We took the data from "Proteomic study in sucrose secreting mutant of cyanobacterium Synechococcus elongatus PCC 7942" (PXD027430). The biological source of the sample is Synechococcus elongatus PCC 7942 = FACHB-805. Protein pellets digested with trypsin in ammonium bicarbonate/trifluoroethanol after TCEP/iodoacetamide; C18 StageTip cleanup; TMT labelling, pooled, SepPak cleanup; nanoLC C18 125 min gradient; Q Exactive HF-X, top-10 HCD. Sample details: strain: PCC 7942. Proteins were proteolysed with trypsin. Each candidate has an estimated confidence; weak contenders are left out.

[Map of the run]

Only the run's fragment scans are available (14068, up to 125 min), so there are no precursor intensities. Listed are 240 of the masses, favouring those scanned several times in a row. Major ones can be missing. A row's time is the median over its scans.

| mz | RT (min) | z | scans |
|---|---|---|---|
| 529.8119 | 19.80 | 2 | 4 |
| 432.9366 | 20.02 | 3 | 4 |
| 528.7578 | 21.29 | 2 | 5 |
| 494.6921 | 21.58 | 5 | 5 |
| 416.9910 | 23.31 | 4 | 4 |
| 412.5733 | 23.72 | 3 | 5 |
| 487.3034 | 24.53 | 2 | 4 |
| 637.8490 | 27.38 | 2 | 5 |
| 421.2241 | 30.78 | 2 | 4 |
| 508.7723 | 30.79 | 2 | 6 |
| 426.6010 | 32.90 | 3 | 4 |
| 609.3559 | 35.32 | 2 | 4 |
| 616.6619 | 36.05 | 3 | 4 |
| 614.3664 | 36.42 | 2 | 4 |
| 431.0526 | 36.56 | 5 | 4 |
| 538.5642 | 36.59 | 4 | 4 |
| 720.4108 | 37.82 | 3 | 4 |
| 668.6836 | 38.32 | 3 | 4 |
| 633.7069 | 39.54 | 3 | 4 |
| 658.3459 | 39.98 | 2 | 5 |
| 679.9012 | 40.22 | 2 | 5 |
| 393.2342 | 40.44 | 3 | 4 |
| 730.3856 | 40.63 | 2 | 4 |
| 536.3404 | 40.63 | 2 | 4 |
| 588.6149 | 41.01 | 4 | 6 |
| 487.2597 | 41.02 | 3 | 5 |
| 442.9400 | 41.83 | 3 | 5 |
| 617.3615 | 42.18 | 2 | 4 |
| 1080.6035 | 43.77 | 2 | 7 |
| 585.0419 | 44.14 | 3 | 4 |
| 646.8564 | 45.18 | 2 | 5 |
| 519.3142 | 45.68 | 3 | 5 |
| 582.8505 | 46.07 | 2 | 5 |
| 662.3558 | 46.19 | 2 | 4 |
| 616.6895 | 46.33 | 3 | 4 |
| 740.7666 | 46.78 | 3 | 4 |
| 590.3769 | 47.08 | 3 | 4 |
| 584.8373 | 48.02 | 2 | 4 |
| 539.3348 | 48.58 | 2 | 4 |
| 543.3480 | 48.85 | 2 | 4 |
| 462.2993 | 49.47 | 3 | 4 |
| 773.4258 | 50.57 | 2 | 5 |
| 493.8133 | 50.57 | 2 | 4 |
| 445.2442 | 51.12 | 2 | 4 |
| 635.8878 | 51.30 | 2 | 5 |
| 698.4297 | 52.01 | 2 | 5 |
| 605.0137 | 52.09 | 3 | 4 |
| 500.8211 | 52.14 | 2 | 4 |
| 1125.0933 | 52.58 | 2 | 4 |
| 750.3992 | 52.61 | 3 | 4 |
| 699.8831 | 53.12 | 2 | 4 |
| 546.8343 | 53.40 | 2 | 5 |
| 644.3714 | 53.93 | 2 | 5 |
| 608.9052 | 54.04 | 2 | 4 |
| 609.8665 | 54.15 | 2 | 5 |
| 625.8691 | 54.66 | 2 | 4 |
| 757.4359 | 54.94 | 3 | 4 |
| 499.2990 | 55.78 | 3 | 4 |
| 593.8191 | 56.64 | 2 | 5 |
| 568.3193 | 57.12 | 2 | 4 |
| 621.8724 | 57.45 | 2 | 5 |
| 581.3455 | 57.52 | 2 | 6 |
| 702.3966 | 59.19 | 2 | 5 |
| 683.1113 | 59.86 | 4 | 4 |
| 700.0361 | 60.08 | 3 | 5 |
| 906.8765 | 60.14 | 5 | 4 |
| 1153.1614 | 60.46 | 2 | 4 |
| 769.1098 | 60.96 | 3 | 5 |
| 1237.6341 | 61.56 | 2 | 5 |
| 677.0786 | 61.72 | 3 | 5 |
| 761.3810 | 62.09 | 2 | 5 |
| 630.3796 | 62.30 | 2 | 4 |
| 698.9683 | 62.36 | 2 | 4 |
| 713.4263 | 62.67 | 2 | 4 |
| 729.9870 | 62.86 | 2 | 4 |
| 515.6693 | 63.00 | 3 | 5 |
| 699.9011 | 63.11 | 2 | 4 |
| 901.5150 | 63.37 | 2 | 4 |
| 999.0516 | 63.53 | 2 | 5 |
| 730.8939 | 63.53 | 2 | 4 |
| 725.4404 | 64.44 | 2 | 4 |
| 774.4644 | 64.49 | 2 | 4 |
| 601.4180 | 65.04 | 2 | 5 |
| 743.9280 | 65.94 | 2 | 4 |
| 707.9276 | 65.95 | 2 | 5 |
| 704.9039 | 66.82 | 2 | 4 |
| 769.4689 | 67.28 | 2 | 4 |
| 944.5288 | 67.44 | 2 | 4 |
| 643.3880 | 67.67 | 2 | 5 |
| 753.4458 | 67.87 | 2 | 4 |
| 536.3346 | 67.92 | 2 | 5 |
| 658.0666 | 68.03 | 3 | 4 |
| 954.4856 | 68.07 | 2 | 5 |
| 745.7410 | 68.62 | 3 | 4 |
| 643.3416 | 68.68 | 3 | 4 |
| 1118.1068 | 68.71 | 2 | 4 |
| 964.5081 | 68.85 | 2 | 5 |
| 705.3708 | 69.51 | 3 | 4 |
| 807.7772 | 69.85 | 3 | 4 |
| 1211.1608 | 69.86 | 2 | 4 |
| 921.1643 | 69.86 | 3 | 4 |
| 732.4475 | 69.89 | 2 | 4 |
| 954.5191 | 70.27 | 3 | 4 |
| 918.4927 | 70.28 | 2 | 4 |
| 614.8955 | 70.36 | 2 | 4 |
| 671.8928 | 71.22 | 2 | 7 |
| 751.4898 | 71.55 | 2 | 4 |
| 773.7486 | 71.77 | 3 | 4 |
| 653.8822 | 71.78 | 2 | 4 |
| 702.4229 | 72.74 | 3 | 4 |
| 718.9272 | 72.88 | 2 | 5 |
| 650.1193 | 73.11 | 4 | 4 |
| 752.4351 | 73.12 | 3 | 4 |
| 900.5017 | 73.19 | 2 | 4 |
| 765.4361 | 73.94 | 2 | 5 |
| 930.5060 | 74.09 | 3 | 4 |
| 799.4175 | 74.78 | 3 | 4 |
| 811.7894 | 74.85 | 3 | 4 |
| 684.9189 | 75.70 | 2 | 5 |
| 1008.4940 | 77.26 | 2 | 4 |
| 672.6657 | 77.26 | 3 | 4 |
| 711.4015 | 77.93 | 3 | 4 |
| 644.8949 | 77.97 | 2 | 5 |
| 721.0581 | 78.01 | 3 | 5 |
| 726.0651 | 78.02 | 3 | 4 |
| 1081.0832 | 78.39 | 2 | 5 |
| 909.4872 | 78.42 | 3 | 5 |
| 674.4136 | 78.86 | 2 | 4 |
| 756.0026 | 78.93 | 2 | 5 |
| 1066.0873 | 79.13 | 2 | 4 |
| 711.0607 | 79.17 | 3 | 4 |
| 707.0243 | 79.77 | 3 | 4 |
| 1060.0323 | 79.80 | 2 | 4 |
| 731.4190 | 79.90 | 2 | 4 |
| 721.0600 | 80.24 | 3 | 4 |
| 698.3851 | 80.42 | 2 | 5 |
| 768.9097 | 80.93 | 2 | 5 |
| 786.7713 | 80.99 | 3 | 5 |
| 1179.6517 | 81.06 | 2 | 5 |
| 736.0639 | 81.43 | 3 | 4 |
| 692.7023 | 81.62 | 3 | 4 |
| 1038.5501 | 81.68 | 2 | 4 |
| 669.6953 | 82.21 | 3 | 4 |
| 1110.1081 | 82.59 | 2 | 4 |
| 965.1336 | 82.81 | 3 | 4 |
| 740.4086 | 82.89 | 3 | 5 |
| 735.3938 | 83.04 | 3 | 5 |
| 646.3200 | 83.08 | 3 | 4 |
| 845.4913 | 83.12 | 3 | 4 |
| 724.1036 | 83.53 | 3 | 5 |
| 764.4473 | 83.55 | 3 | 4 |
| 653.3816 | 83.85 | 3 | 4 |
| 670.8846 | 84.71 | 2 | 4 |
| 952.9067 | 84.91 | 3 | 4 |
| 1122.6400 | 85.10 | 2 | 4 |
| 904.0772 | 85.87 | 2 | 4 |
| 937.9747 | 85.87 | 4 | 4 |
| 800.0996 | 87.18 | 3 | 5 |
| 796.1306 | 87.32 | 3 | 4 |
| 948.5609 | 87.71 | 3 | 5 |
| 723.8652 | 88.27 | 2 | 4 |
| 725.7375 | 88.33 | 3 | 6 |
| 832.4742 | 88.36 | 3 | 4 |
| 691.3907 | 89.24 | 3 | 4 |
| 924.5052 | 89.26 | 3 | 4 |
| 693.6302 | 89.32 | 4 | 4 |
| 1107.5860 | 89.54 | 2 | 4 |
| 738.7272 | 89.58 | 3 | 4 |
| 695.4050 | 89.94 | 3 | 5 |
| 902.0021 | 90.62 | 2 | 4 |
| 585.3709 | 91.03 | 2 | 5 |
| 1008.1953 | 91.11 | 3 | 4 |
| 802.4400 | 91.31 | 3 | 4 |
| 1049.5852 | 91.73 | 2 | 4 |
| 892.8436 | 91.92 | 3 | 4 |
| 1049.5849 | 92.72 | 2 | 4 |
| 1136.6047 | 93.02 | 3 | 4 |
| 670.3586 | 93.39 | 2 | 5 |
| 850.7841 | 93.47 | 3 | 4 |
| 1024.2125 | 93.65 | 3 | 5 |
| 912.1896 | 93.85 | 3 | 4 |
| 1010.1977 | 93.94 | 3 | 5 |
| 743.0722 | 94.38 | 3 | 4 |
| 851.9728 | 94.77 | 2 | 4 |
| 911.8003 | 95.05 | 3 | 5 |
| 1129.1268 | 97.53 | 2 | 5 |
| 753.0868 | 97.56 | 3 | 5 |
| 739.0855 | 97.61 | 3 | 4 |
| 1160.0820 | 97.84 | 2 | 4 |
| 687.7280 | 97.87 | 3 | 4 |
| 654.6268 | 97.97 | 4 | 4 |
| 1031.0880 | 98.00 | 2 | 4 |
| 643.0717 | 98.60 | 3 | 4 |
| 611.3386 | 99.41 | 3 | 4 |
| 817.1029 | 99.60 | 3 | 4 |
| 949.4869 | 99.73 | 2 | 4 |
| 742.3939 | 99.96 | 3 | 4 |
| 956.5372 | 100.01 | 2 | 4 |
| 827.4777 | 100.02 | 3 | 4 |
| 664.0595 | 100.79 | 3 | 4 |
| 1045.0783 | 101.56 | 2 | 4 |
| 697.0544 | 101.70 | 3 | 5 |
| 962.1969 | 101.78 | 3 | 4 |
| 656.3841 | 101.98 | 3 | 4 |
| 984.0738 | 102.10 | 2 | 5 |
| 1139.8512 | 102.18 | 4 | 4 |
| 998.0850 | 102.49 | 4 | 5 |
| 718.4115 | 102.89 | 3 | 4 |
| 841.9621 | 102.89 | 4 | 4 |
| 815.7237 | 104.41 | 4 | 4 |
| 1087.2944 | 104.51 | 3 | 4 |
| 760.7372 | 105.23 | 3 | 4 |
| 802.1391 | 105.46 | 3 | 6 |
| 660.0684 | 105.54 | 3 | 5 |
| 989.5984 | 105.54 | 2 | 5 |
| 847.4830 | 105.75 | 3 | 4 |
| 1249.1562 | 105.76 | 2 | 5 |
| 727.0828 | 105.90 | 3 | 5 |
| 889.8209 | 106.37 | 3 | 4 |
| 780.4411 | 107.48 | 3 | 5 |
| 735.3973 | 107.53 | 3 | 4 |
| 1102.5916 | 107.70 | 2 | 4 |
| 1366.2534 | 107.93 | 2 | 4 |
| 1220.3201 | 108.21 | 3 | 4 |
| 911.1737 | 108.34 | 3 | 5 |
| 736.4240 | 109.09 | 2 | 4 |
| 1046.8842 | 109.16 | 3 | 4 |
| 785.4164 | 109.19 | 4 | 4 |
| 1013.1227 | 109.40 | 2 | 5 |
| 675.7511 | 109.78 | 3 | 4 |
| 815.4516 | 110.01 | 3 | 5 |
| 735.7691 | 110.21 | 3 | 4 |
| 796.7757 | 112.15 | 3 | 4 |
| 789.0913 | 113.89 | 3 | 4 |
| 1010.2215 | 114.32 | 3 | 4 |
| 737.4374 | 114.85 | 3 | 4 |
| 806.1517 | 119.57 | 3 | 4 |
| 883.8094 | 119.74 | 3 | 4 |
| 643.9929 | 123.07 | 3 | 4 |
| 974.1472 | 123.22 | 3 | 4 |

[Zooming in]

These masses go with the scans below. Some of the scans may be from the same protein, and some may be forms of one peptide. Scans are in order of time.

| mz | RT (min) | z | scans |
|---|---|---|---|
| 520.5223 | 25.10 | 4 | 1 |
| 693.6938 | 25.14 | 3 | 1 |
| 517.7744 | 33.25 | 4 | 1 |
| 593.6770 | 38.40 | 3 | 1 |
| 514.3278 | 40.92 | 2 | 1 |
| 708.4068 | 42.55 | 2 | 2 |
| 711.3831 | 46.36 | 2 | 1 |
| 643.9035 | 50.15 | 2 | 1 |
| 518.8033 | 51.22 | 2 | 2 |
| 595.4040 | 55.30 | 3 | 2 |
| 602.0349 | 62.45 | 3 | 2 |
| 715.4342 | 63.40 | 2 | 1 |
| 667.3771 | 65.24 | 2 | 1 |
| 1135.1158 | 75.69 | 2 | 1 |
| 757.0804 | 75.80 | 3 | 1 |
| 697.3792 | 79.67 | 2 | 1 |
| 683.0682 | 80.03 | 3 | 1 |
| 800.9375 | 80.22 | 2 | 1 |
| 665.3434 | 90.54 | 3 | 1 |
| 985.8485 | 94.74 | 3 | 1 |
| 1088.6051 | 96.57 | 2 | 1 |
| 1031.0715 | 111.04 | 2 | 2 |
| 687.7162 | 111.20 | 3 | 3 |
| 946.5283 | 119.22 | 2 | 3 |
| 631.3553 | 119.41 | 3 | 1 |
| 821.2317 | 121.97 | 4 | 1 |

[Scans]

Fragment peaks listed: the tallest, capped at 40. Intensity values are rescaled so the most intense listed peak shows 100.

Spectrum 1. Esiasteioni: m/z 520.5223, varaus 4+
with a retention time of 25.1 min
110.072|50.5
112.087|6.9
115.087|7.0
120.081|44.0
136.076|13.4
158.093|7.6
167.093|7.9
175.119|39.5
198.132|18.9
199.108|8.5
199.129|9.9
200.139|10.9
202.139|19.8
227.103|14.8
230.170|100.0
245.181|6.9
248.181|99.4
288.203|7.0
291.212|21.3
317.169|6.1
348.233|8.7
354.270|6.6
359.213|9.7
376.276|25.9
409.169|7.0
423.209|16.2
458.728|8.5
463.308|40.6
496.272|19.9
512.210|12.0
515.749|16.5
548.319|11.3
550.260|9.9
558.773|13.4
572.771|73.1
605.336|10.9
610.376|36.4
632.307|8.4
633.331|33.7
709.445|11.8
Candidate sequences:
#1 [TMT6plex]-EHHPDAGGNPEVFSK[TMT6plex] - 99%
From: Heat shock protein DnaJ-like (Synpcc7942_2306, Q31KT3)
Fragment annotation: 230.170: tag ion; 572.771: b9++; 110.072: imm H; 120.081: imm F; 463.308: y2; 610.376: y3; 633.331: b3; 376.276: y1; 496.272: b2; 515.749: b8++; 423.209: b5++; 227.103: int PE; 512.210: int PDAGGN; 709.445: y4; 605.336: a3; 359.213: b1; 199.108: int PE-CO; 458.728: b6++; 317.169: b3++

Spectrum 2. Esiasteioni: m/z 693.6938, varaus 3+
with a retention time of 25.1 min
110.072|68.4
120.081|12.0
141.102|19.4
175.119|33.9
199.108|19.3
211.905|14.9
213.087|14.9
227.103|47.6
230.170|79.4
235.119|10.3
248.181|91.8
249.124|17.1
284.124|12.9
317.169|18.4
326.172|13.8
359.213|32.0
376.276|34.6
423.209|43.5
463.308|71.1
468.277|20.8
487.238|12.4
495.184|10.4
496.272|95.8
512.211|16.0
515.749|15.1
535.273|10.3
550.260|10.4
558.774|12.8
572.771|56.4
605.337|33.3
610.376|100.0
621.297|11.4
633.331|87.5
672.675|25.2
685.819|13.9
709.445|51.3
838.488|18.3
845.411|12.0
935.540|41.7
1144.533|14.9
Same neutral mass as scan 1, at another charge and at about the same time. Recurring here: scan 1's b3++, b5++, b8++, b9++, y1, y2, y3 and y4.
Candidate sequences:
#1 [TMT6plex]-EHHPDAGGNPEVFSK[TMT6plex] - 99%
From: Heat shock protein DnaJ-like (Synpcc7942_2306, Q31KT3)
Fragment annotation: 610.376: y3; 496.272: b2; 633.331: b3; 230.170: tag ion; 463.308: y2; 110.072: imm H; 572.771: b9++; 709.445: y4; 227.103: int PE; 423.209: b5++; 935.540: y6; 376.276: y1; 605.337: a3; 359.213: b1; 468.277: y6++; 199.108: int PE-CO; 317.169: b3++; 838.488: y5; 512.211: int PDAGGN; 515.749: b8++; 213.087: int PD; 1144.533: b9; 685.819: b11++; 326.172: int PEV; 284.124: int PDA; 487.238: b7++; 120.081: imm F; 845.411: b5; 621.297: b10++; 235.119: int HP

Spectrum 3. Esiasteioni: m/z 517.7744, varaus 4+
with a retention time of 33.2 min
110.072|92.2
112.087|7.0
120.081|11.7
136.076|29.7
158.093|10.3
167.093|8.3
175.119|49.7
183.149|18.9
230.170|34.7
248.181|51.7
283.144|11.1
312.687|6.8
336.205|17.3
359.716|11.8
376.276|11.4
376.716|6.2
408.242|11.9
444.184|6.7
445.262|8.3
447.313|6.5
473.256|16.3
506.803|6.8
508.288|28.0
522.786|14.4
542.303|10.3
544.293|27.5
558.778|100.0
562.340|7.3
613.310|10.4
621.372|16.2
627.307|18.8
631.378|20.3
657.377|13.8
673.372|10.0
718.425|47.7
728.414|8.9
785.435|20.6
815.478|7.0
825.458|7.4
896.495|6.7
Candidate sequences:
#1 [TMT6plex]-SQLDRDGDHPPIGYIR - 99%
From: Carboxyl-terminal-processing protease (Synpcc7942_2330, Q31KQ9)
Fragment annotation: 558.778: b8++; 110.072: imm H; 175.119: y1; 718.425: y6; 230.170: tag ion; 136.076: imm Y; 508.288: y4; 627.307: b9++; 621.372: y5; 408.242: y7++; 359.716: y6++; 158.093: y1-NH3; 673.372: b4; 445.262: b2; 815.478: y7; 112.087: imm R-NH3; 444.184: int DRDG
Likely co-fragmented peptide: [TMT6plex]-NEAIAGHITLER (3+), giving 473.256: b2; 544.293: b3; 631.378: y5; 657.377: b4; 728.414: b5; 785.435: b6; 825.458: y7; 896.495: y8

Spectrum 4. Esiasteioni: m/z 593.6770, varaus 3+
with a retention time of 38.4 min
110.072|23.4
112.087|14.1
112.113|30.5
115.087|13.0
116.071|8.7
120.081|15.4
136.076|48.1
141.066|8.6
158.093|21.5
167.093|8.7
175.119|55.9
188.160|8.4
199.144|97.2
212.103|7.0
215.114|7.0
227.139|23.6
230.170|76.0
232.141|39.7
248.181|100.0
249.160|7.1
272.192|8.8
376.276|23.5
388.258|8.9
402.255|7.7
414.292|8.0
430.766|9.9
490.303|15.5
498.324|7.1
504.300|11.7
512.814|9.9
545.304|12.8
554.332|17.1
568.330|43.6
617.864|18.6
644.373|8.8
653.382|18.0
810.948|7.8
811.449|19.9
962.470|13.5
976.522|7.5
Candidate sequences:
#1 [TMT6plex]-K[TMT6plex]SEGFQVAIEGR - 99%
From: Heat shock protein DnaJ-like (Synpcc7942_2306, Q31KT3)
Fragment annotation: 230.170: tag ion; 175.119: y1; 568.330: b6++; 232.141: y2; 158.093: y1-NH3; 617.864: b7++; 653.382: b8++; 120.081: imm F; 112.087: imm R-NH3; 545.304: y5; 504.300: b5++; 430.766: b4++; 644.373: y6; 402.255: b3++; 976.522: y9; 215.114: y2-NH3

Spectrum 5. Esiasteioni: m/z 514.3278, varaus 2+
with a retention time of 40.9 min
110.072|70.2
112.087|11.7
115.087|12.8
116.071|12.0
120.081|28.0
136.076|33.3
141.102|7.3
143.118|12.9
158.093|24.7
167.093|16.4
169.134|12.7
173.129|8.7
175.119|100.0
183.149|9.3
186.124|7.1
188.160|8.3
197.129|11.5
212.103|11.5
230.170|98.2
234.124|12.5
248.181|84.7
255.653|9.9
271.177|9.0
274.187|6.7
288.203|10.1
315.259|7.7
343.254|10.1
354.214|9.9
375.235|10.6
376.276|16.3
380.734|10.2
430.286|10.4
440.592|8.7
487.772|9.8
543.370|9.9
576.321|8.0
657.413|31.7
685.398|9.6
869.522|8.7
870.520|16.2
Candidate sequences:
#1 [TMT6plex]-ISLNPVR - 99%
From: Carboxyl-terminal-processing protease (Synpcc7942_2330, Q31KQ9)
Fragment annotation: 175.119: y1; 230.170: tag ion; 657.413: b4; 158.093: y1-NH3; 112.087: imm R-NH3; 430.286: b2; 343.254: b1; 354.214: y3-NH3; 543.370: b3; 685.398: y6; 315.259: a1; 274.187: y2

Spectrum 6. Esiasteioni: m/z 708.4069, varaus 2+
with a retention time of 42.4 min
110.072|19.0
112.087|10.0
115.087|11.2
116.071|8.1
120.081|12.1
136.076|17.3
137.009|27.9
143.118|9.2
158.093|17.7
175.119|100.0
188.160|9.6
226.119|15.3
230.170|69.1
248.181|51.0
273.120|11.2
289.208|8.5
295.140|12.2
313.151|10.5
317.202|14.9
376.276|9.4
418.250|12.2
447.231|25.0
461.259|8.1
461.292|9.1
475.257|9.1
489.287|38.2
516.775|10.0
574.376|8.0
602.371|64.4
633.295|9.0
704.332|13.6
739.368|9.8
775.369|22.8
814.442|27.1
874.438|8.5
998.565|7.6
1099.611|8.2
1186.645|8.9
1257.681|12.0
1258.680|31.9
Candidate sequences:
#1 [TMT6plex]-STALPQSVIDR - 99%
From: Heat shock protein DnaJ-like (Synpcc7942_2306, Q31KT3)
Fragment annotation: 175.119: y1; 230.170: tag ion; 602.371: b4; 489.287: b3; 814.442: y7; 158.093: y1-NH3; 226.119: int PQ; 317.202: b1; 295.140: int PQS-H2O; 418.250: b2; 273.120: y2-NH3; 313.151: int PQS; 112.087: imm R-NH3; 461.292: a3; 289.208: a1; 1099.611: y10; 574.376: a4; 998.565: y9

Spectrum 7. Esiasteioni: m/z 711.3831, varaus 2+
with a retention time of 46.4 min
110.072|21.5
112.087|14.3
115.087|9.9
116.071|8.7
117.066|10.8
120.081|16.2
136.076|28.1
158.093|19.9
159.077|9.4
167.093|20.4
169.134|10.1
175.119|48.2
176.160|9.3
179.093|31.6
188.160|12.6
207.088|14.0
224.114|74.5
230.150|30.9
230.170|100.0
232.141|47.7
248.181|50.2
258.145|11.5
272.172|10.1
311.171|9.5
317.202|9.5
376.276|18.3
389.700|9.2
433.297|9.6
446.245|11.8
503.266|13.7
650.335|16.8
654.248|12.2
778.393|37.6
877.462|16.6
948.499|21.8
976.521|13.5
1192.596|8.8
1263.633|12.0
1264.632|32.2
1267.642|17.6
Relative to scan 4, this peptide measures about 357.26 Da lighter. Recurring here: that scan's y1, y2 and y9.
Candidate sequences:
#1 [TMT6plex]-SEGFQVAIEGR - 99%
From: Heat shock protein DnaJ-like (Synpcc7942_2306, Q31KT3)
Fragment annotation: 230.170: tag ion; 175.119: y1; 232.141: y2; 778.393: b5; 948.499: b7; 158.093: y1-NH3; 650.335: b4; 877.462: b6; 120.081: imm F; 112.087: imm R-NH3; 503.266: b3; 976.521: y9; 446.245: b2; 317.202: b1

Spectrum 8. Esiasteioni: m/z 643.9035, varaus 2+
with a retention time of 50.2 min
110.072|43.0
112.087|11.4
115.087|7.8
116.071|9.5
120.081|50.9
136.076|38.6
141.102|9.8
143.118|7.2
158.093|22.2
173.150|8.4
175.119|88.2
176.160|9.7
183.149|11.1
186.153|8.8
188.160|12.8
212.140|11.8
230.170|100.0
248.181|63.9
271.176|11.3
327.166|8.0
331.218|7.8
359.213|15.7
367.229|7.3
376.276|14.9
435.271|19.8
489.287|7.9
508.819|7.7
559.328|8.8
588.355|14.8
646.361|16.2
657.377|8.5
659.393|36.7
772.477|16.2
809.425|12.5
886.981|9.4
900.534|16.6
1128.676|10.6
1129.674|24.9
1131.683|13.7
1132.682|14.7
Candidate sequences:
#1 [TMT6plex]-GTTVALQVLR - 98%
From: Carboxyl-terminal-processing protease (Synpcc7942_2330, Q31KQ9)
Fragment annotation: 230.170: tag ion; 175.119: y1; 659.393: b5; 158.093: y1-NH3; 900.534: b7; 772.477: b6; 588.355: b4; 112.087: imm R-NH3; 271.176: y2-NH3; 489.287: b3

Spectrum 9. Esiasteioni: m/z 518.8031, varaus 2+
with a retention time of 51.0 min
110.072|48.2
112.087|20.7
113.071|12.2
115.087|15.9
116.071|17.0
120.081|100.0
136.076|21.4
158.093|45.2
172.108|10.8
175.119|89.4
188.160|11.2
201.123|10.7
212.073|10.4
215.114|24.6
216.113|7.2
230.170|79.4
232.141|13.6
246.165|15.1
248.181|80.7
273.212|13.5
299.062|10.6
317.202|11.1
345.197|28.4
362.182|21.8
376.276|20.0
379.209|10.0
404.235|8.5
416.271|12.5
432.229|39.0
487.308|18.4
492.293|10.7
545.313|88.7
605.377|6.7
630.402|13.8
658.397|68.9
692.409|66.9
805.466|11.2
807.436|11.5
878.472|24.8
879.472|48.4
Candidate sequences:
#1 [TMT6plex]-DSLLFGR - 99%
From: Heat shock protein DnaJ-like (Synpcc7942_2306, Q31KT3)
Fragment annotation: 120.081: imm F; 175.119: y1; 545.313: b3; 230.170: tag ion; 658.397: b4; 692.409: y6; 158.093: y1-NH3; 432.229: b2; 345.197: b1; 215.114: y2-NH3; 362.182: y3-NH3; 112.087: imm R-NH3; 630.402: a4; 232.141: y2; 805.466: b5; 317.202: a1; 492.293: y4; 201.123: int SL; 379.209: y3; 404.235: a2; 605.377: y5

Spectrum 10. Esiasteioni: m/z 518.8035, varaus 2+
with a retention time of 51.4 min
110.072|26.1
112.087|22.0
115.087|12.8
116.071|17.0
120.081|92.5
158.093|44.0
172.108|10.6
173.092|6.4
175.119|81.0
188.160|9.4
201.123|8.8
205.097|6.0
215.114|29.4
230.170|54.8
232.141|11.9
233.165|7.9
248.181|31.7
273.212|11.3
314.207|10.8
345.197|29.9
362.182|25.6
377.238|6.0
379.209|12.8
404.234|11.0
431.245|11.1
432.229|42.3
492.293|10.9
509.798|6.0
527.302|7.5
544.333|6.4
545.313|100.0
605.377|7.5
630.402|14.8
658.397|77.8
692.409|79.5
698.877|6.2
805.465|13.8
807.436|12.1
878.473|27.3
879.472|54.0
The same precursor as scan 9 and at about the same time. The peaks in common include scan 9's b4, b5, y1, y2, y3, y4, y5 and y6.
Candidate sequences:
#1 [TMT6plex]-DSLLFGR - 99%
From: Heat shock protein DnaJ-like (Synpcc7942_2306, Q31KT3)
Fragment annotation: 545.313: b3; 120.081: imm F; 175.119: y1; 692.409: y6; 658.397: b4; 230.170: tag ion; 158.093: y1-NH3; 432.229: b2; 345.197: b1; 215.114: y2-NH3; 362.182: y3-NH3; 112.087: imm R-NH3; 630.402: a4; 805.465: b5; 379.209: y3; 232.141: y2; 404.234: a2; 492.293: y4; 314.207: int SLL; 201.123: int SL; 605.377: y5; 527.302: b3-H2O; 205.097: int FG; 509.798: prec-H2O++

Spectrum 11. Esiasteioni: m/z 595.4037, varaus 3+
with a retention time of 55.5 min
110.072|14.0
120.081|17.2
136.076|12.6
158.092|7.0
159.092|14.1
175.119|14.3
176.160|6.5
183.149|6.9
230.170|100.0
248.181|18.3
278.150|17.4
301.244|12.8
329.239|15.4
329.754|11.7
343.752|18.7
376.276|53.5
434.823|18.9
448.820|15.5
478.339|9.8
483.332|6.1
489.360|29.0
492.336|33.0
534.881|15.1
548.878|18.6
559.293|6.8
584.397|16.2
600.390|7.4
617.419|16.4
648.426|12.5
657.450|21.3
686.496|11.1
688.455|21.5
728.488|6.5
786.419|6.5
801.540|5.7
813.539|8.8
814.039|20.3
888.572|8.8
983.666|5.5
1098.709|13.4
Candidate sequences:
#1 [TMT6plex]-VK[TMT6plex]PLSLAQLK[TMT6plex] - 99%
From: Heat shock protein DnaJ-like (Synpcc7942_2306, Q31KT3)
Fragment annotation: 230.170: tag ion; 376.276: y1; 492.336: b5++; 489.360: y2; 688.455: y4; 343.752: b2++; 548.878: b6++; 617.419: y3; 584.397: b7++; 448.820: b4++; 329.239: b1; 1098.709: y8; 301.244: a1; 648.426: b8++; 686.496: b2; 888.572: y6; 600.390: y3-NH3; 728.488: y9++; 483.332: b5-H2O++; 801.540: y5; 983.666: b5

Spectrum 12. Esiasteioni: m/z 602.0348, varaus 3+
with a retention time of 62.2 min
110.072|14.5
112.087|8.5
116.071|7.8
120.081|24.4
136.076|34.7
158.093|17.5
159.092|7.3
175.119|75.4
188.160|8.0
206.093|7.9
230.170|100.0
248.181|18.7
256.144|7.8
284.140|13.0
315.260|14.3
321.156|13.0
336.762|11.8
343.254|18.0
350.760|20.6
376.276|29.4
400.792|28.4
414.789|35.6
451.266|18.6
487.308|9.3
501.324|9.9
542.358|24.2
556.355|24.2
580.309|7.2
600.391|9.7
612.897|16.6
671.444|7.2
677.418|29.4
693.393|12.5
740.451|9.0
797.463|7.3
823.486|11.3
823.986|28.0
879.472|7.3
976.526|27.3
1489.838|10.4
Candidate sequences:
#1 [TMT6plex]-LK[TMT6plex]QPWLELYR - 99%
From: Heat shock protein DnaJ-like (Synpcc7942_2306, Q31KT3)
Fragment annotation: 230.170: tag ion; 175.119: y1; 414.789: b3++; 136.076: imm Y; 677.418: b7++; 976.526: y7; 556.355: b5++; 350.760: b2++; 451.266: y3; 343.254: b1; 158.093: y1-NH3; 612.897: b6++; 315.260: a1; 321.156: y2-NH3; 284.140: int PW; 693.393: y5; 112.087: imm R-NH3; 256.144: int PW-CO; 879.472: y6; 159.092: imm W; 580.309: y4

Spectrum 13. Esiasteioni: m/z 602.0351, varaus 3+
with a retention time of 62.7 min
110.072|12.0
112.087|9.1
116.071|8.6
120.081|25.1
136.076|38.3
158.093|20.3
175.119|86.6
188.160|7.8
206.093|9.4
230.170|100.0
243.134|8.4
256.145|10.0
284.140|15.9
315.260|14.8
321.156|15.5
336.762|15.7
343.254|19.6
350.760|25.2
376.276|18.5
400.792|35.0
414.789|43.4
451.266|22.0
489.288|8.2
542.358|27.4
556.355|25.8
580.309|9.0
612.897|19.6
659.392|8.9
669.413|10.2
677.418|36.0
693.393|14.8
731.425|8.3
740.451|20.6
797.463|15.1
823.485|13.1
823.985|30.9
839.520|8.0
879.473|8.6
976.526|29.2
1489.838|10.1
The same precursor as scan 12 and at about the same time. Recurring here: that scan's b6++, b7++, y1, y3, y4, y5, y6 and y7.
Candidate sequences:
#1 [TMT6plex]-LK[TMT6plex]QPWLELYR - 99%
From: Heat shock protein DnaJ-like (Synpcc7942_2306, Q31KT3)
Fragment annotation: 230.170: tag ion; 175.119: y1; 414.789: b3++; 136.076: imm Y; 677.418: b7++; 976.526: y7; 556.355: b5++; 350.760: b2++; 451.266: y3; 158.093: y1-NH3; 612.897: b6++; 343.254: b1; 284.140: int PW; 321.156: y2-NH3; 315.260: a1; 693.393: y5; 256.145: int PW-CO; 112.087: imm R-NH3; 580.309: y4; 879.473: y6; 243.134: int LE; 731.425: y9++
Likely co-fragmented peptide: [TMT6plex]-LSAPAAVVAPQAIAAAR (3+), giving 669.413: b5; 740.451: b6; 797.463: y8; 839.520: b7

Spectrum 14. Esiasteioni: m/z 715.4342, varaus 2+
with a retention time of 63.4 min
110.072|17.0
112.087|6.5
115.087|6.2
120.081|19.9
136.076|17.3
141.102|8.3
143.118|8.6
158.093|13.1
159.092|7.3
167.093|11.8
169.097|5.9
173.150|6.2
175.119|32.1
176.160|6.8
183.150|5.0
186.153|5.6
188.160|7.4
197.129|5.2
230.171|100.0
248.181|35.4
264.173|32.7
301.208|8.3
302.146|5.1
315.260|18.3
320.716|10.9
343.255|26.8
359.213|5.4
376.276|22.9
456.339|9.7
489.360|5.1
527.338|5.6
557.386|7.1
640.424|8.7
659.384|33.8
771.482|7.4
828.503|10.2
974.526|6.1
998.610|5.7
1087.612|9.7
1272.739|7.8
Candidate sequences:
#1 [TMT6plex]-ILTVDGVAISGR - 99%
From: Carboxyl-terminal-processing protease (Synpcc7942_2330, Q31KQ9)
Fragment annotation: 230.171: tag ion; 659.384: y7; 175.119: y1; 343.255: b1; 315.260: a1; 158.093: y1-NH3; 828.503: b6; 456.339: b2; 1087.612: y11; 771.482: b5; 557.386: b3; 112.087: imm R-NH3; 974.526: y10; 998.610: b8; 302.146: y3-NH3

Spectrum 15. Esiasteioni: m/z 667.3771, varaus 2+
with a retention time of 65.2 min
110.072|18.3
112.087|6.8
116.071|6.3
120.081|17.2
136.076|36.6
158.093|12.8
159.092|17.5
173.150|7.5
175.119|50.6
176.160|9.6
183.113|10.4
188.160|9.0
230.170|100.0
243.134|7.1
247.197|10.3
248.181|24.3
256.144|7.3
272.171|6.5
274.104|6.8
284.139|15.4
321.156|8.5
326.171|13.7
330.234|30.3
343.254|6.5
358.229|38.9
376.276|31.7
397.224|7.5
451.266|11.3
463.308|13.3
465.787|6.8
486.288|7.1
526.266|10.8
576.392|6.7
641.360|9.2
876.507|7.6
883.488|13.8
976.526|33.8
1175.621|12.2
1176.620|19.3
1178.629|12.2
Compared with scan 12, this peptide measures about 470.34 Da lighter. Recurring here: scan 12's y1, y3 and y7.
Candidate sequences:
#1 [TMT6plex]-QPWLELYR - 99%
From: Heat shock protein DnaJ-like (Synpcc7942_2306, Q31KT3)
Fragment annotation: 230.170: tag ion; 175.119: y1; 358.229: b1; 136.076: imm Y; 976.526: y7; 330.234: a1; 159.092: imm W; 883.488: b5; 158.093: y1-NH3; 451.266: y3; 526.266: int PWLE; 641.360: b3; 321.156: y2-NH3; 397.224: int PWL; 112.087: imm R-NH3

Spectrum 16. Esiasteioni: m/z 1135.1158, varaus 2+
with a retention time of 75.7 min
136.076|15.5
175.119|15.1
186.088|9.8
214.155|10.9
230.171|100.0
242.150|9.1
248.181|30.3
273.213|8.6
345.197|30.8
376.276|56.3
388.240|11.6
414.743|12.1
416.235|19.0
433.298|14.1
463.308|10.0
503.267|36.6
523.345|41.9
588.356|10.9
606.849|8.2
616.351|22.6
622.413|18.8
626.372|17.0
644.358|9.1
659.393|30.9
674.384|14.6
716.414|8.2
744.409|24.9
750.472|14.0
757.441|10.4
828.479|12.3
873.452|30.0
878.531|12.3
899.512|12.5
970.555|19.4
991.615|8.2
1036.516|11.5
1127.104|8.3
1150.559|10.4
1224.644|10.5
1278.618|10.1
Candidate sequences:
#1 [TMT6plex]-DASLQEYNQLQQVFK[TMT6plex] - 99%
From: PipX (Synpcc7942_2061, Q7X386)
Fragment annotation: 230.171: tag ion; 376.276: y1; 523.345: y2; 503.267: b3; 345.197: b1; 873.452: b6; 744.409: b5; 616.351: b4; 416.235: b2; 622.413: y3; 136.076: imm Y; 750.472: y4; 878.531: y5; 388.240: a2; 1036.516: b7; 214.155: int LQ-CO; 588.356: a4; 1150.559: b8; 1278.618: b9; 242.150: int LQ; 716.414: a5; 991.615: y6

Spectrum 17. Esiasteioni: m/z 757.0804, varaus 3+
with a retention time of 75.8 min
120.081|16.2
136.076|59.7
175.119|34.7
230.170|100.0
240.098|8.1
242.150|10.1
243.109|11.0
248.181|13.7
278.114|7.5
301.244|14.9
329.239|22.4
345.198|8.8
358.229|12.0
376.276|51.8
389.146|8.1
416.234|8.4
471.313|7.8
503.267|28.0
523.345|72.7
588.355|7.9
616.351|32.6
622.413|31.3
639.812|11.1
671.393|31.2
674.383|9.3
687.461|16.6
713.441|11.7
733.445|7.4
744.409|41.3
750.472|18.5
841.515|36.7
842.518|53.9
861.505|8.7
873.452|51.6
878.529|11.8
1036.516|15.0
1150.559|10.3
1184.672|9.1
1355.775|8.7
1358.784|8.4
Same neutral mass as scan 16, at another charge and at about the same time. The peaks in common include that scan's b6, b7, b8, y1, y2, y3, y4 and y5.
Candidate sequences:
#1 [TMT6plex]-DASLQEYNQLQQVFK[TMT6plex] - 99%
From: PipX (Synpcc7942_2061, Q7X386)
Fragment annotation: 230.170: tag ion; 523.345: y2; 136.076: imm Y; 376.276: y1; 873.452: b6; 744.409: b5; 616.351: b4; 622.413: y3; 503.267: b3; 750.472: y4; 120.081: imm F; 1036.516: b7; 878.529: y5; 243.109: int NQ; 1150.559: b8; 242.150: int LQ; 345.198: b1; 861.505: y5-NH3; 416.234: b2; 588.355: a4; 278.114: int YN; 733.445: y4-NH3

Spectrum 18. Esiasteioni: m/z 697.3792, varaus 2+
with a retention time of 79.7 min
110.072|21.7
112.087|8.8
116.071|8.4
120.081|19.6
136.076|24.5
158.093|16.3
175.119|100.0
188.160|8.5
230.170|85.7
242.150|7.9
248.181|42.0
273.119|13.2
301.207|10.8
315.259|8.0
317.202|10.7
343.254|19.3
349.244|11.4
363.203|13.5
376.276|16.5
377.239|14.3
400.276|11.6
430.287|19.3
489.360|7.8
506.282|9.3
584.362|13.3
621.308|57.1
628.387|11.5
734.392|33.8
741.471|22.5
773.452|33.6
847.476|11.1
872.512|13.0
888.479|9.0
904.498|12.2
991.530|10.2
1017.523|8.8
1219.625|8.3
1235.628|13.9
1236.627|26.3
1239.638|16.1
Candidate sequences:
#1 [TMT6plex]-FEDLLGSIDR - 99%
From: Uncharacterized protein (Synpcc7942_1127, Q31P62)
Fragment annotation: 175.119: y1; 230.170: tag ion; 621.308: b3; 734.392: b4; 773.452: y7; 120.081: imm F; 158.093: y1-NH3; 377.239: b1; 273.119: y2-NH3; 904.498: b6; 349.244: a1; 847.476: b5; 991.530: b7; 506.282: b2; 888.479: y8; 112.087: imm R-NH3; 1017.523: y9

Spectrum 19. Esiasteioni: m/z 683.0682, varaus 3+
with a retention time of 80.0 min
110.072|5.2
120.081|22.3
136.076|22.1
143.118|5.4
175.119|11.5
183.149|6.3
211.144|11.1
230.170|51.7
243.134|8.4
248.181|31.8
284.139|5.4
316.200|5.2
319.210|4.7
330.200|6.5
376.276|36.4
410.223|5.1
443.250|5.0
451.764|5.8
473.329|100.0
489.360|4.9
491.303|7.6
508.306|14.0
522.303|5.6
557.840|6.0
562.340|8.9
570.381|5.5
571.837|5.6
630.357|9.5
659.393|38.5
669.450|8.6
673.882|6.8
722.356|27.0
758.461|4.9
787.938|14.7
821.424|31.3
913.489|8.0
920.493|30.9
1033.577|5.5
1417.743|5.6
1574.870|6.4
Candidate sequences:
#1 [TMT6plex]-NFRPWIVFGLDPK[TMT6plex] - 99%
From: Heat shock protein DnaJ-like (Synpcc7942_2306, Q31KT3)
Fragment annotation: 473.329: y2; 230.170: tag ion; 376.276: y1; 120.081: imm F; 787.938: b11++; 630.357: b3-NH3; 913.489: b5-NH3; 673.882: b9++; 1574.870: b11; 522.303: b6++; 571.837: b7++; 758.461: y5
Likely co-fragmented peptide: [TMT6plex]-TEFDVVLEEVPADK[TMT6plex] (3+), giving 491.303: y2; 562.340: y3; 659.393: y4; 722.356: b4; 821.424: b5; 920.493: b6; 1033.577: b7

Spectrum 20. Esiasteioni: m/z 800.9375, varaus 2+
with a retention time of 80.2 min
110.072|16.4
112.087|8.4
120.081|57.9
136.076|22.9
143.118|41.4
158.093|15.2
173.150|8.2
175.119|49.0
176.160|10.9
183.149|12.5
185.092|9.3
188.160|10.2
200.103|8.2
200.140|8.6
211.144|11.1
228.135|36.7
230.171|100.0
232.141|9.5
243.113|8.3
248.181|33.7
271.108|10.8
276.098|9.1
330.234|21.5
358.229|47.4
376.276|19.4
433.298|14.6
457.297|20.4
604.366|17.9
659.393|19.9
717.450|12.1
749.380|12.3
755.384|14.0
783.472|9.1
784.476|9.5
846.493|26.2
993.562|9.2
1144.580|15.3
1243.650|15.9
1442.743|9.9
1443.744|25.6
Candidate sequences:
#1 [TMT6plex]-QVFLEFAQFSR - 99%
From: Heat shock protein DnaJ-like (Synpcc7942_2306, Q31KT3)
Fragment annotation: 230.171: tag ion; 120.081: imm F; 175.119: y1; 358.229: b1; 846.493: b5; 330.234: a1; 457.297: b2; 604.366: b3; 1243.650: y10; 1144.580: y9; 158.093: y1-NH3; 755.384: y6; 717.450: b4; 993.562: b6; 112.087: imm R-NH3

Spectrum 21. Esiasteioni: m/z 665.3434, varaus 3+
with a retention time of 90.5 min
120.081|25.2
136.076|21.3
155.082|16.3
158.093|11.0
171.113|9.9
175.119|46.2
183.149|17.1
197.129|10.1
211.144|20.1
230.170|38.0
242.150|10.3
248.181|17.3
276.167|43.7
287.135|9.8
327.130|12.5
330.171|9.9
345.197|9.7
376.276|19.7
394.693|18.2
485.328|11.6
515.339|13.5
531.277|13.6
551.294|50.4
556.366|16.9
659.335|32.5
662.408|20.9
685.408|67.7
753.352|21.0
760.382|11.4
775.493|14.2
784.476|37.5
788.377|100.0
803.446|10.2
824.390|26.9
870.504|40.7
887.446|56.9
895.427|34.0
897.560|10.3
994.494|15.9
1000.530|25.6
Candidate sequences:
#1 [TMT6plex]-DWQEVLVAASDGTFAR - 99%
From: Uncharacterized protein (Synpcc7942_1127, Q31P62)
Fragment annotation: 788.377: b4; 887.446: b5; 551.294: y5; 175.119: y1; 230.170: tag ion; 895.427: y9; 659.335: b3; 824.390: y8; 1000.530: b6; 120.081: imm F; 753.352: y7; 994.494: y10; 531.277: b2; 760.382: a4; 158.093: y1-NH3; 242.150: int VAA; 171.113: int VA; 345.197: b1
Likely co-fragmented peptide: [TMT6plex]-AIAAEVLQVPLIVGDTR (3+), giving 276.167: y2; 485.328: b3; 556.366: b4; 685.408: b5; 784.476: b6; 870.504: y8; 897.560: b7

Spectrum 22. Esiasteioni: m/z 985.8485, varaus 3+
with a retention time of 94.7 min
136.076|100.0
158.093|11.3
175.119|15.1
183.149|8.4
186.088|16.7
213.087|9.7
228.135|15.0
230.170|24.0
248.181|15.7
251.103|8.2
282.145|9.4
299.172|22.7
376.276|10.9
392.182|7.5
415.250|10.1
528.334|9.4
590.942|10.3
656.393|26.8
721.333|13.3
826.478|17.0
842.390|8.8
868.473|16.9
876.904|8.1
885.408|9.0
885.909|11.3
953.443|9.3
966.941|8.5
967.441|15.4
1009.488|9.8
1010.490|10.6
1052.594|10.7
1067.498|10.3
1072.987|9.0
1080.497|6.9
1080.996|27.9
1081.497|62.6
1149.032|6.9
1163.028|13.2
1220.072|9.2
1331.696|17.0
Candidate sequences:
#1 [TMT6plex]-QGIQPDLAVEQSEPLFAEAIASAADR - 90%
From: Carboxyl-terminal-processing protease (Synpcc7942_2330, Q31KQ9)
Fragment annotation: 656.393: b4; 230.170: tag ion; 1331.696: y13; 868.473: b6; 175.119: y1; 158.093: y1-NH3; 1052.594: b8; 415.250: b2; 528.334: b3

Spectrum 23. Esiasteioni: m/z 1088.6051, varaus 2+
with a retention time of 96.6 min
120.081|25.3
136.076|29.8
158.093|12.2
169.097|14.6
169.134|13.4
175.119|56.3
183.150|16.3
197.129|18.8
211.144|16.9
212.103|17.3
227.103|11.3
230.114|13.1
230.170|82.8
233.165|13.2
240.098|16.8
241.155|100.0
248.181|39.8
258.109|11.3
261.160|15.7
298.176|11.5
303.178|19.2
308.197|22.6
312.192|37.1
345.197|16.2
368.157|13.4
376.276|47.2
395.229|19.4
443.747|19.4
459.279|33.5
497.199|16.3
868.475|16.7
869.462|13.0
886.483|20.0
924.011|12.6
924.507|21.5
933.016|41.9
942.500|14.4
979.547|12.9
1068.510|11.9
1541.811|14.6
Candidate sequences:
#1 [Acetyl]-VVAPPLSLTLAADLAAGDRQR - 90%
From: Uncharacterized protein (Synpcc7942_1127, Q31P62)
Fragment annotation: 241.155: b2; 175.119: y1; 933.016: y18++; 312.192: b3; 459.279: y3; 308.197: int PPL; 924.507: y18-NH3++; 886.483: y8; 395.229: int PPLS; 303.178: y2; 868.475: y8-H2O; 869.462: y8-NH3; 924.011: y18-H2O++; 158.093: y1-NH3; 298.176: int PLS; 258.109: int AAD

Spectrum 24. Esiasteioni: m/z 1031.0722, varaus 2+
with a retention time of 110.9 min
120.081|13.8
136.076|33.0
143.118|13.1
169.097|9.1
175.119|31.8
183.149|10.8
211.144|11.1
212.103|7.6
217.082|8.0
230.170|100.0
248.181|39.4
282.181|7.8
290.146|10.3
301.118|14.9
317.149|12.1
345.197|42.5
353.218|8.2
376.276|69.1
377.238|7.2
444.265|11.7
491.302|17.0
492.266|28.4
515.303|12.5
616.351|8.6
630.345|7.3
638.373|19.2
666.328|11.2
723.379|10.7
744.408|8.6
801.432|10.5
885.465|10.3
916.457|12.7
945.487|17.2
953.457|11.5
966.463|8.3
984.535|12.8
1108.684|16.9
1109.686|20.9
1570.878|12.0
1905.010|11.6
Candidate sequences:
#1 [TMT6plex]-FDSSWTPALAQLLGLGR - 90%
From: Uncharacterized protein (Synpcc7942_1127, Q31P62)
Fragment annotation: 230.170: tag ion; 175.119: y1; 492.266: b2; 1109.686: y11 M+1; 1108.684: y11; 120.081: imm F; 953.457: b6; 666.328: b4; 377.238: b1

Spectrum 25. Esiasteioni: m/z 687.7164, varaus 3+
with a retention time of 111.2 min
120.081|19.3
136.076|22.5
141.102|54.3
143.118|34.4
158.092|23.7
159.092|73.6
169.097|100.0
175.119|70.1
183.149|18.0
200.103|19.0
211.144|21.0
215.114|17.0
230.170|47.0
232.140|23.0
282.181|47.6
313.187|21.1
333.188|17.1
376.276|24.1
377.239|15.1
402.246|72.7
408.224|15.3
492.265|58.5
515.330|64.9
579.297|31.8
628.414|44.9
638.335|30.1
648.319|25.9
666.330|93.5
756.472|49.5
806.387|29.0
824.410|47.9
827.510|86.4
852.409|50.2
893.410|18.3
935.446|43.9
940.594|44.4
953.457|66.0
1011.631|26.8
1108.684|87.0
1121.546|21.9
Same neutral mass as scan 24, at another charge and at about the same time. The peaks in common include that scan's b1, b2, b4, b6, y1 and y11.
Candidate sequences:
#1 [TMT6plex]-FDSSWTPALAQLLGLGR - 99%
From: Uncharacterized protein (Synpcc7942_1127, Q31P62)
Fragment annotation: 169.097: int PA; 666.330: b4; 1108.684: y11; 827.510: y8; 159.092: imm W; 402.246: y4; 175.119: y1; 953.457: b6; 515.330: y5; 492.265: b2; 141.102: int PA-CO; 852.409: b5; 756.472: y7; 824.410: a5; 282.181: int PAL; 230.170: tag ion; 628.414: y6; 940.594: y9; 935.446: b6-H2O; 579.297: b3; 638.335: a4; 1011.631: y10; 648.319: b4-H2O; 158.092: y1-NH3; 232.140: y2; 1121.546: b8; 313.187: int LAQ; 120.081: imm F; 200.103: int AQ; 215.114: y2-NH3; 377.239: b1

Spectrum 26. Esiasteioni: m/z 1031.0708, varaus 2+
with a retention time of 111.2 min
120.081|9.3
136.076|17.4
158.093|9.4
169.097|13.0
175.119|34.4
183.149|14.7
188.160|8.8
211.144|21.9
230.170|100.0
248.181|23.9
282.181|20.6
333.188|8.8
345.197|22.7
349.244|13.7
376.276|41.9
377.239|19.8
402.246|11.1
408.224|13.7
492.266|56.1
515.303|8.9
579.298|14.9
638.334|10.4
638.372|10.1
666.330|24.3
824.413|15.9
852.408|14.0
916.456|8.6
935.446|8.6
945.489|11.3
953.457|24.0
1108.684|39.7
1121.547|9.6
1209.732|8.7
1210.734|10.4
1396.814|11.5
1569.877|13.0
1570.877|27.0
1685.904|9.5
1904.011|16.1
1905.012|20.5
Same neutral mass as scan 25, at another charge and at about the same time. Recurring here: that scan's b3, b4, b5, b6, b8, y1, y4 and y11.
Candidate sequences:
#1 [TMT6plex]-FDSSWTPALAQLLGLGR - 99%
From: Uncharacterized protein (Synpcc7942_1127, Q31P62)
Fragment annotation: 230.170: tag ion; 492.266: b2; 1108.684: y11; 175.119: y1; 666.330: b4; 953.457: b6; 282.181: int PAL; 377.239: b1; 824.413: a5; 579.298: b3; 852.408: b5; 349.244: a1; 1569.877: y15; 402.246: y4; 638.334: a4; 1210.734: y12 M+1; 1121.547: b8; 158.093: y1-NH3; 120.081: imm F; 1209.732: y12; 935.446: b6-H2O

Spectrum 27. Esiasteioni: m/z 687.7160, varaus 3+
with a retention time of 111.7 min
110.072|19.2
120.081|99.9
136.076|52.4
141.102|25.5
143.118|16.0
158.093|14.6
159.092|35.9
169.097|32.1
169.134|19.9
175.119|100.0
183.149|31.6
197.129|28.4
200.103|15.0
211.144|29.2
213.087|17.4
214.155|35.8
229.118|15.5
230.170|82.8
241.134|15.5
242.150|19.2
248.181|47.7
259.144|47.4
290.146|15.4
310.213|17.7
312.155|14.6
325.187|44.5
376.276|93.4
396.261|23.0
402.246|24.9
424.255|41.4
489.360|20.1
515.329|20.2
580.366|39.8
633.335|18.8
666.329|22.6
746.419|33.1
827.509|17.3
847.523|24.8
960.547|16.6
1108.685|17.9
The same neutral mass as scan 26, in a different charge state and at about the same time. Recurring here: that scan's b4, y1, y4 and y11.
Candidate sequences:
#1 [TMT6plex]-FDSSWTPALAQLLGLGR - 90%
From: Uncharacterized protein (Synpcc7942_1127, Q31P62)
Fragment annotation: 175.119: y1; 120.081: imm F; 230.170: tag ion; 159.092: imm W; 402.246: y4; 666.329: b4; 515.329: y5; 1108.685: y11; 827.509: y8; 158.093: y1-NH3

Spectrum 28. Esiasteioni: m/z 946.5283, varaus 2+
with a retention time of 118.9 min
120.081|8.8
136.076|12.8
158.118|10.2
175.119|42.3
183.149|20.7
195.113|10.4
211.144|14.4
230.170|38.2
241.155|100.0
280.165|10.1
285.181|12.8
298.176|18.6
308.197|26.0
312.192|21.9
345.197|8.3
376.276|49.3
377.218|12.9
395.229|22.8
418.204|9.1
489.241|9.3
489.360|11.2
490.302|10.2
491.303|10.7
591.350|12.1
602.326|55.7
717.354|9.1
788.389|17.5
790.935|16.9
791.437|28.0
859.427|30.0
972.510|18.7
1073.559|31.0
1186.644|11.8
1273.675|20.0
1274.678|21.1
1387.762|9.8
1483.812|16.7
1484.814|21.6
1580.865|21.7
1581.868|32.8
Relative to scan 23, this peptide measures about 284.15 Da lighter. The peaks in common include scan 23's b2, b3 and y1. Shifted by that mass, divided by the ion's charge: that scan's y8 to 602.326 (y6 here), y18++ to 790.935 (y16++ here).
Candidate sequences:
#1 [Acetyl]-VVAPPLSLTLAADLAAGDR - 99%
From: Uncharacterized protein (Synpcc7942_1127, Q31P62)
Fragment annotation: 241.155: b2; 602.326: y6; 175.119: y1; 1581.868: y16 M+1; 1073.559: y11; 859.427: y9; 791.437: y16++ M+1; 308.197: int PPL; 395.229: int PPLS; 312.192: b3; 1580.865: y16; 1484.814: y15 M+1; 1274.678: y13 M+1; 183.149: int PL-CO; 1273.675: y13; 972.510: y10; 298.176: int PLS; 788.389: y8; 790.935: y16++; 1483.812: y15; 211.144: int PL; 1186.644: y12; 195.113: int PP; 280.165: int PLS-H2O; 489.241: y5; 418.204: y4; 717.354: y7

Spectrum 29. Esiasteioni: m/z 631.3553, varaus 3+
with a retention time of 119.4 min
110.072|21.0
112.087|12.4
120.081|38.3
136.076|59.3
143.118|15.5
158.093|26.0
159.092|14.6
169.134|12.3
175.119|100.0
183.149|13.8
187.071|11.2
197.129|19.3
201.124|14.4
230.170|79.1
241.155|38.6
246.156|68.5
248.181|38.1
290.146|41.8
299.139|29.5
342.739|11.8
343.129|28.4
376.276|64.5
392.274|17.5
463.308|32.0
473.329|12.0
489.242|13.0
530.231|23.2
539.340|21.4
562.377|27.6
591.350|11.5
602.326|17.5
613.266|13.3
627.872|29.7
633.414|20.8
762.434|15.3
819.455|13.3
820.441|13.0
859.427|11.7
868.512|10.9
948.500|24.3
The same neutral mass as scan 28, at another charge. Recurring here: scan 28's b2, y1, y5, y6 and y9.
Candidate sequences:
#1 [Acetyl]-VVAPPLSLTLAADLAAGDR - 90%
From: Uncharacterized protein (Synpcc7942_1127, Q31P62)
Fragment annotation: 175.119: y1; 290.146: y2; 241.155: b2; 158.093: y1-NH3; 602.326: y6; 489.242: y5; 112.087: imm R-NH3; 859.427: y9
Likely co-fragmented peptide: [TMT6plex]-FVTGQGEISLAVSK[TMT6plex] (3+), giving 376.276: y1; 463.308: y2; 562.377: y3; 633.414: y4; 762.434: b5; 819.455: b6; 948.500: b7

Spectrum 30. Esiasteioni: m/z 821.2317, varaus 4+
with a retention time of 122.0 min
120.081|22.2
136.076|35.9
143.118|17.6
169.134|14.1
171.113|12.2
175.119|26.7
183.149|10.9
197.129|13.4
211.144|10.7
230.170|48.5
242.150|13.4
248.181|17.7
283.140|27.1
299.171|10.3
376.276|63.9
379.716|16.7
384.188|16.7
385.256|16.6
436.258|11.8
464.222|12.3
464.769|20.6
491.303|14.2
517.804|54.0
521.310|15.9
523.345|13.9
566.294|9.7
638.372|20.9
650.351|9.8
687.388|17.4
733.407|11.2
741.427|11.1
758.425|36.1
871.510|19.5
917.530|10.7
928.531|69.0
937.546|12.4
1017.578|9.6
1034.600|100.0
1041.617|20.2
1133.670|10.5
Candidate sequences:
#1 [TMT6plex]-SLEQALGILGLQLPSAQSLVPPVNLEPLR - 90%
From: Uncharacterized protein (Synpcc7942_1127, Q31P62)
Fragment annotation: 1034.600: y9; 928.531: b7; 517.804: y9++; 230.170: tag ion; 758.425: b5; 175.119: y1; 1041.617: b8; 871.510: b6; 143.118: int LG-CO; 687.388: b4; 384.188: int PSAQ; 385.256: y3; 521.310: int PPVNL; 169.134: int VP-CO; 242.150: int LQ; 197.129: int VP; 937.546: y8; 171.113: int LG; 741.427: y6; 183.149: int LP-CO; 211.144: int LP; 1133.670: y10; 299.171: int GLQ; 650.351: int PPVNLE; 1017.578: y9-NH3

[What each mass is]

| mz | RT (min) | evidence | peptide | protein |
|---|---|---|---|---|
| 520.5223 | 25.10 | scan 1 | [TMT6plex]-EHHPDAGGNPEVFSK[TMT6plex] | Heat shock protein DnaJ-like (Q31KT3) |
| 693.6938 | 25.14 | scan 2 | [TMT6plex]-EHHPDAGGNPEVFSK[TMT6plex] | Heat shock protein DnaJ-like (Q31KT3) |
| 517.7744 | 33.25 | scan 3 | [TMT6plex]-SQLDRDGDHPPIGYIR | Carboxyl-terminal-processing protease (Q31KQ9) |
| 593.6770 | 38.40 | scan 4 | [TMT6plex]-K[TMT6plex]SEGFQVAIEGR | Heat shock protein DnaJ-like (Q31KT3) |
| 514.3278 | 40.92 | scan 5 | [TMT6plex]-ISLNPVR | Carboxyl-terminal-processing protease (Q31KQ9) |
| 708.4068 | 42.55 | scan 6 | [TMT6plex]-STALPQSVIDR | Heat shock protein DnaJ-like (Q31KT3) |
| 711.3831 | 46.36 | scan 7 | [TMT6plex]-SEGFQVAIEGR | Heat shock protein DnaJ-like (Q31KT3) |
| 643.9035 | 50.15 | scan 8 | [TMT6plex]-GTTVALQVLR | Carboxyl-terminal-processing protease (Q31KQ9) |
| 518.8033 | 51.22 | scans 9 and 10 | [TMT6plex]-DSLLFGR | Heat shock protein DnaJ-like (Q31KT3) |
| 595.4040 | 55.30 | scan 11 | [TMT6plex]-VK[TMT6plex]PLSLAQLK[TMT6plex] | Heat shock protein DnaJ-like (Q31KT3) |
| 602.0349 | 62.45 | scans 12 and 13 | [TMT6plex]-LK[TMT6plex]QPWLELYR | Heat shock protein DnaJ-like (Q31KT3) |
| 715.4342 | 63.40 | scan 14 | [TMT6plex]-ILTVDGVAISGR | Carboxyl-terminal-processing protease (Q31KQ9) |
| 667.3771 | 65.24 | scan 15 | [TMT6plex]-QPWLELYR | Heat shock protein DnaJ-like (Q31KT3) |
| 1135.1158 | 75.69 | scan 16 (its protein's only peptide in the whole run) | [TMT6plex]-DASLQEYNQLQQVFK[TMT6plex] | PipX (Q7X386) (rests on one peptide) |
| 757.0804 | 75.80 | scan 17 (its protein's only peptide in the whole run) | [TMT6plex]-DASLQEYNQLQQVFK[TMT6plex] | PipX (Q7X386) (rests on one peptide) |
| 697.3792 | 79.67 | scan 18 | [TMT6plex]-FEDLLGSIDR | Uncharacterized protein (Q31P62) |
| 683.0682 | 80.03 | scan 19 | [TMT6plex]-NFRPWIVFGLDPK[TMT6plex] | Heat shock protein DnaJ-like (Q31KT3) |
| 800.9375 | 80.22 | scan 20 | [TMT6plex]-QVFLEFAQFSR | Heat shock protein DnaJ-like (Q31KT3) |
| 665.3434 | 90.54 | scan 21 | [TMT6plex]-DWQEVLVAASDGTFAR | Uncharacterized protein (Q31P62) |
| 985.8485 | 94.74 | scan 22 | [TMT6plex]-QGIQPDLAVEQSEPLFAEAIASAADR | Carboxyl-terminal-processing protease (Q31KQ9) |
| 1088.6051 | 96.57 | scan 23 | [Acetyl]-VVAPPLSLTLAADLAAGDRQR | Uncharacterized protein (Q31P62) |
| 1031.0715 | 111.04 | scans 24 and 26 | [TMT6plex]-FDSSWTPALAQLLGLGR | Uncharacterized protein (Q31P62) |
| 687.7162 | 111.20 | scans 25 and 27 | [TMT6plex]-FDSSWTPALAQLLGLGR | Uncharacterized protein (Q31P62) |
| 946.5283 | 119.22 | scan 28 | [Acetyl]-VVAPPLSLTLAADLAAGDR | Uncharacterized protein (Q31P62) |
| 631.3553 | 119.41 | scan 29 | [Acetyl]-VVAPPLSLTLAADLAAGDR | Uncharacterized protein (Q31P62) |
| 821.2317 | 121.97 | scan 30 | [TMT6plex]-SLEQALGILGLQLPSAQSLVPPVNLEPLR | Uncharacterized protein (Q31P62) |

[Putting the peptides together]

- Scans 1, 2, 4, 6, 7, 9, 10, 11, 12, 13, 15, 19 and 20: 10 peptides of Heat shock protein DnaJ-like (Synpcc7942_2306, Q31KT3). These scans cover residues 8-18, 31-41, 62-71, 88-99, 105-114, 140-152, 169-183 and 189-195 of its 195 residues.
- Scans 3, 5, 8, 14 and 22: 5 peptides of Carboxyl-terminal-processing protease (Synpcc7942_2330, Q31KQ9). These scans cover residues 147-158, 172-181, 195-217 and 365-390 of its 407 residues.
- Scans 18, 21, 23, 24, 25, 26, 27, 28, 29 and 30: 6 peptides of Uncharacterized protein (Synpcc7942_1127, Q31P62). These scans cover residues 2-39, 102-130, 179-194 and 387-396 of its 489 residues.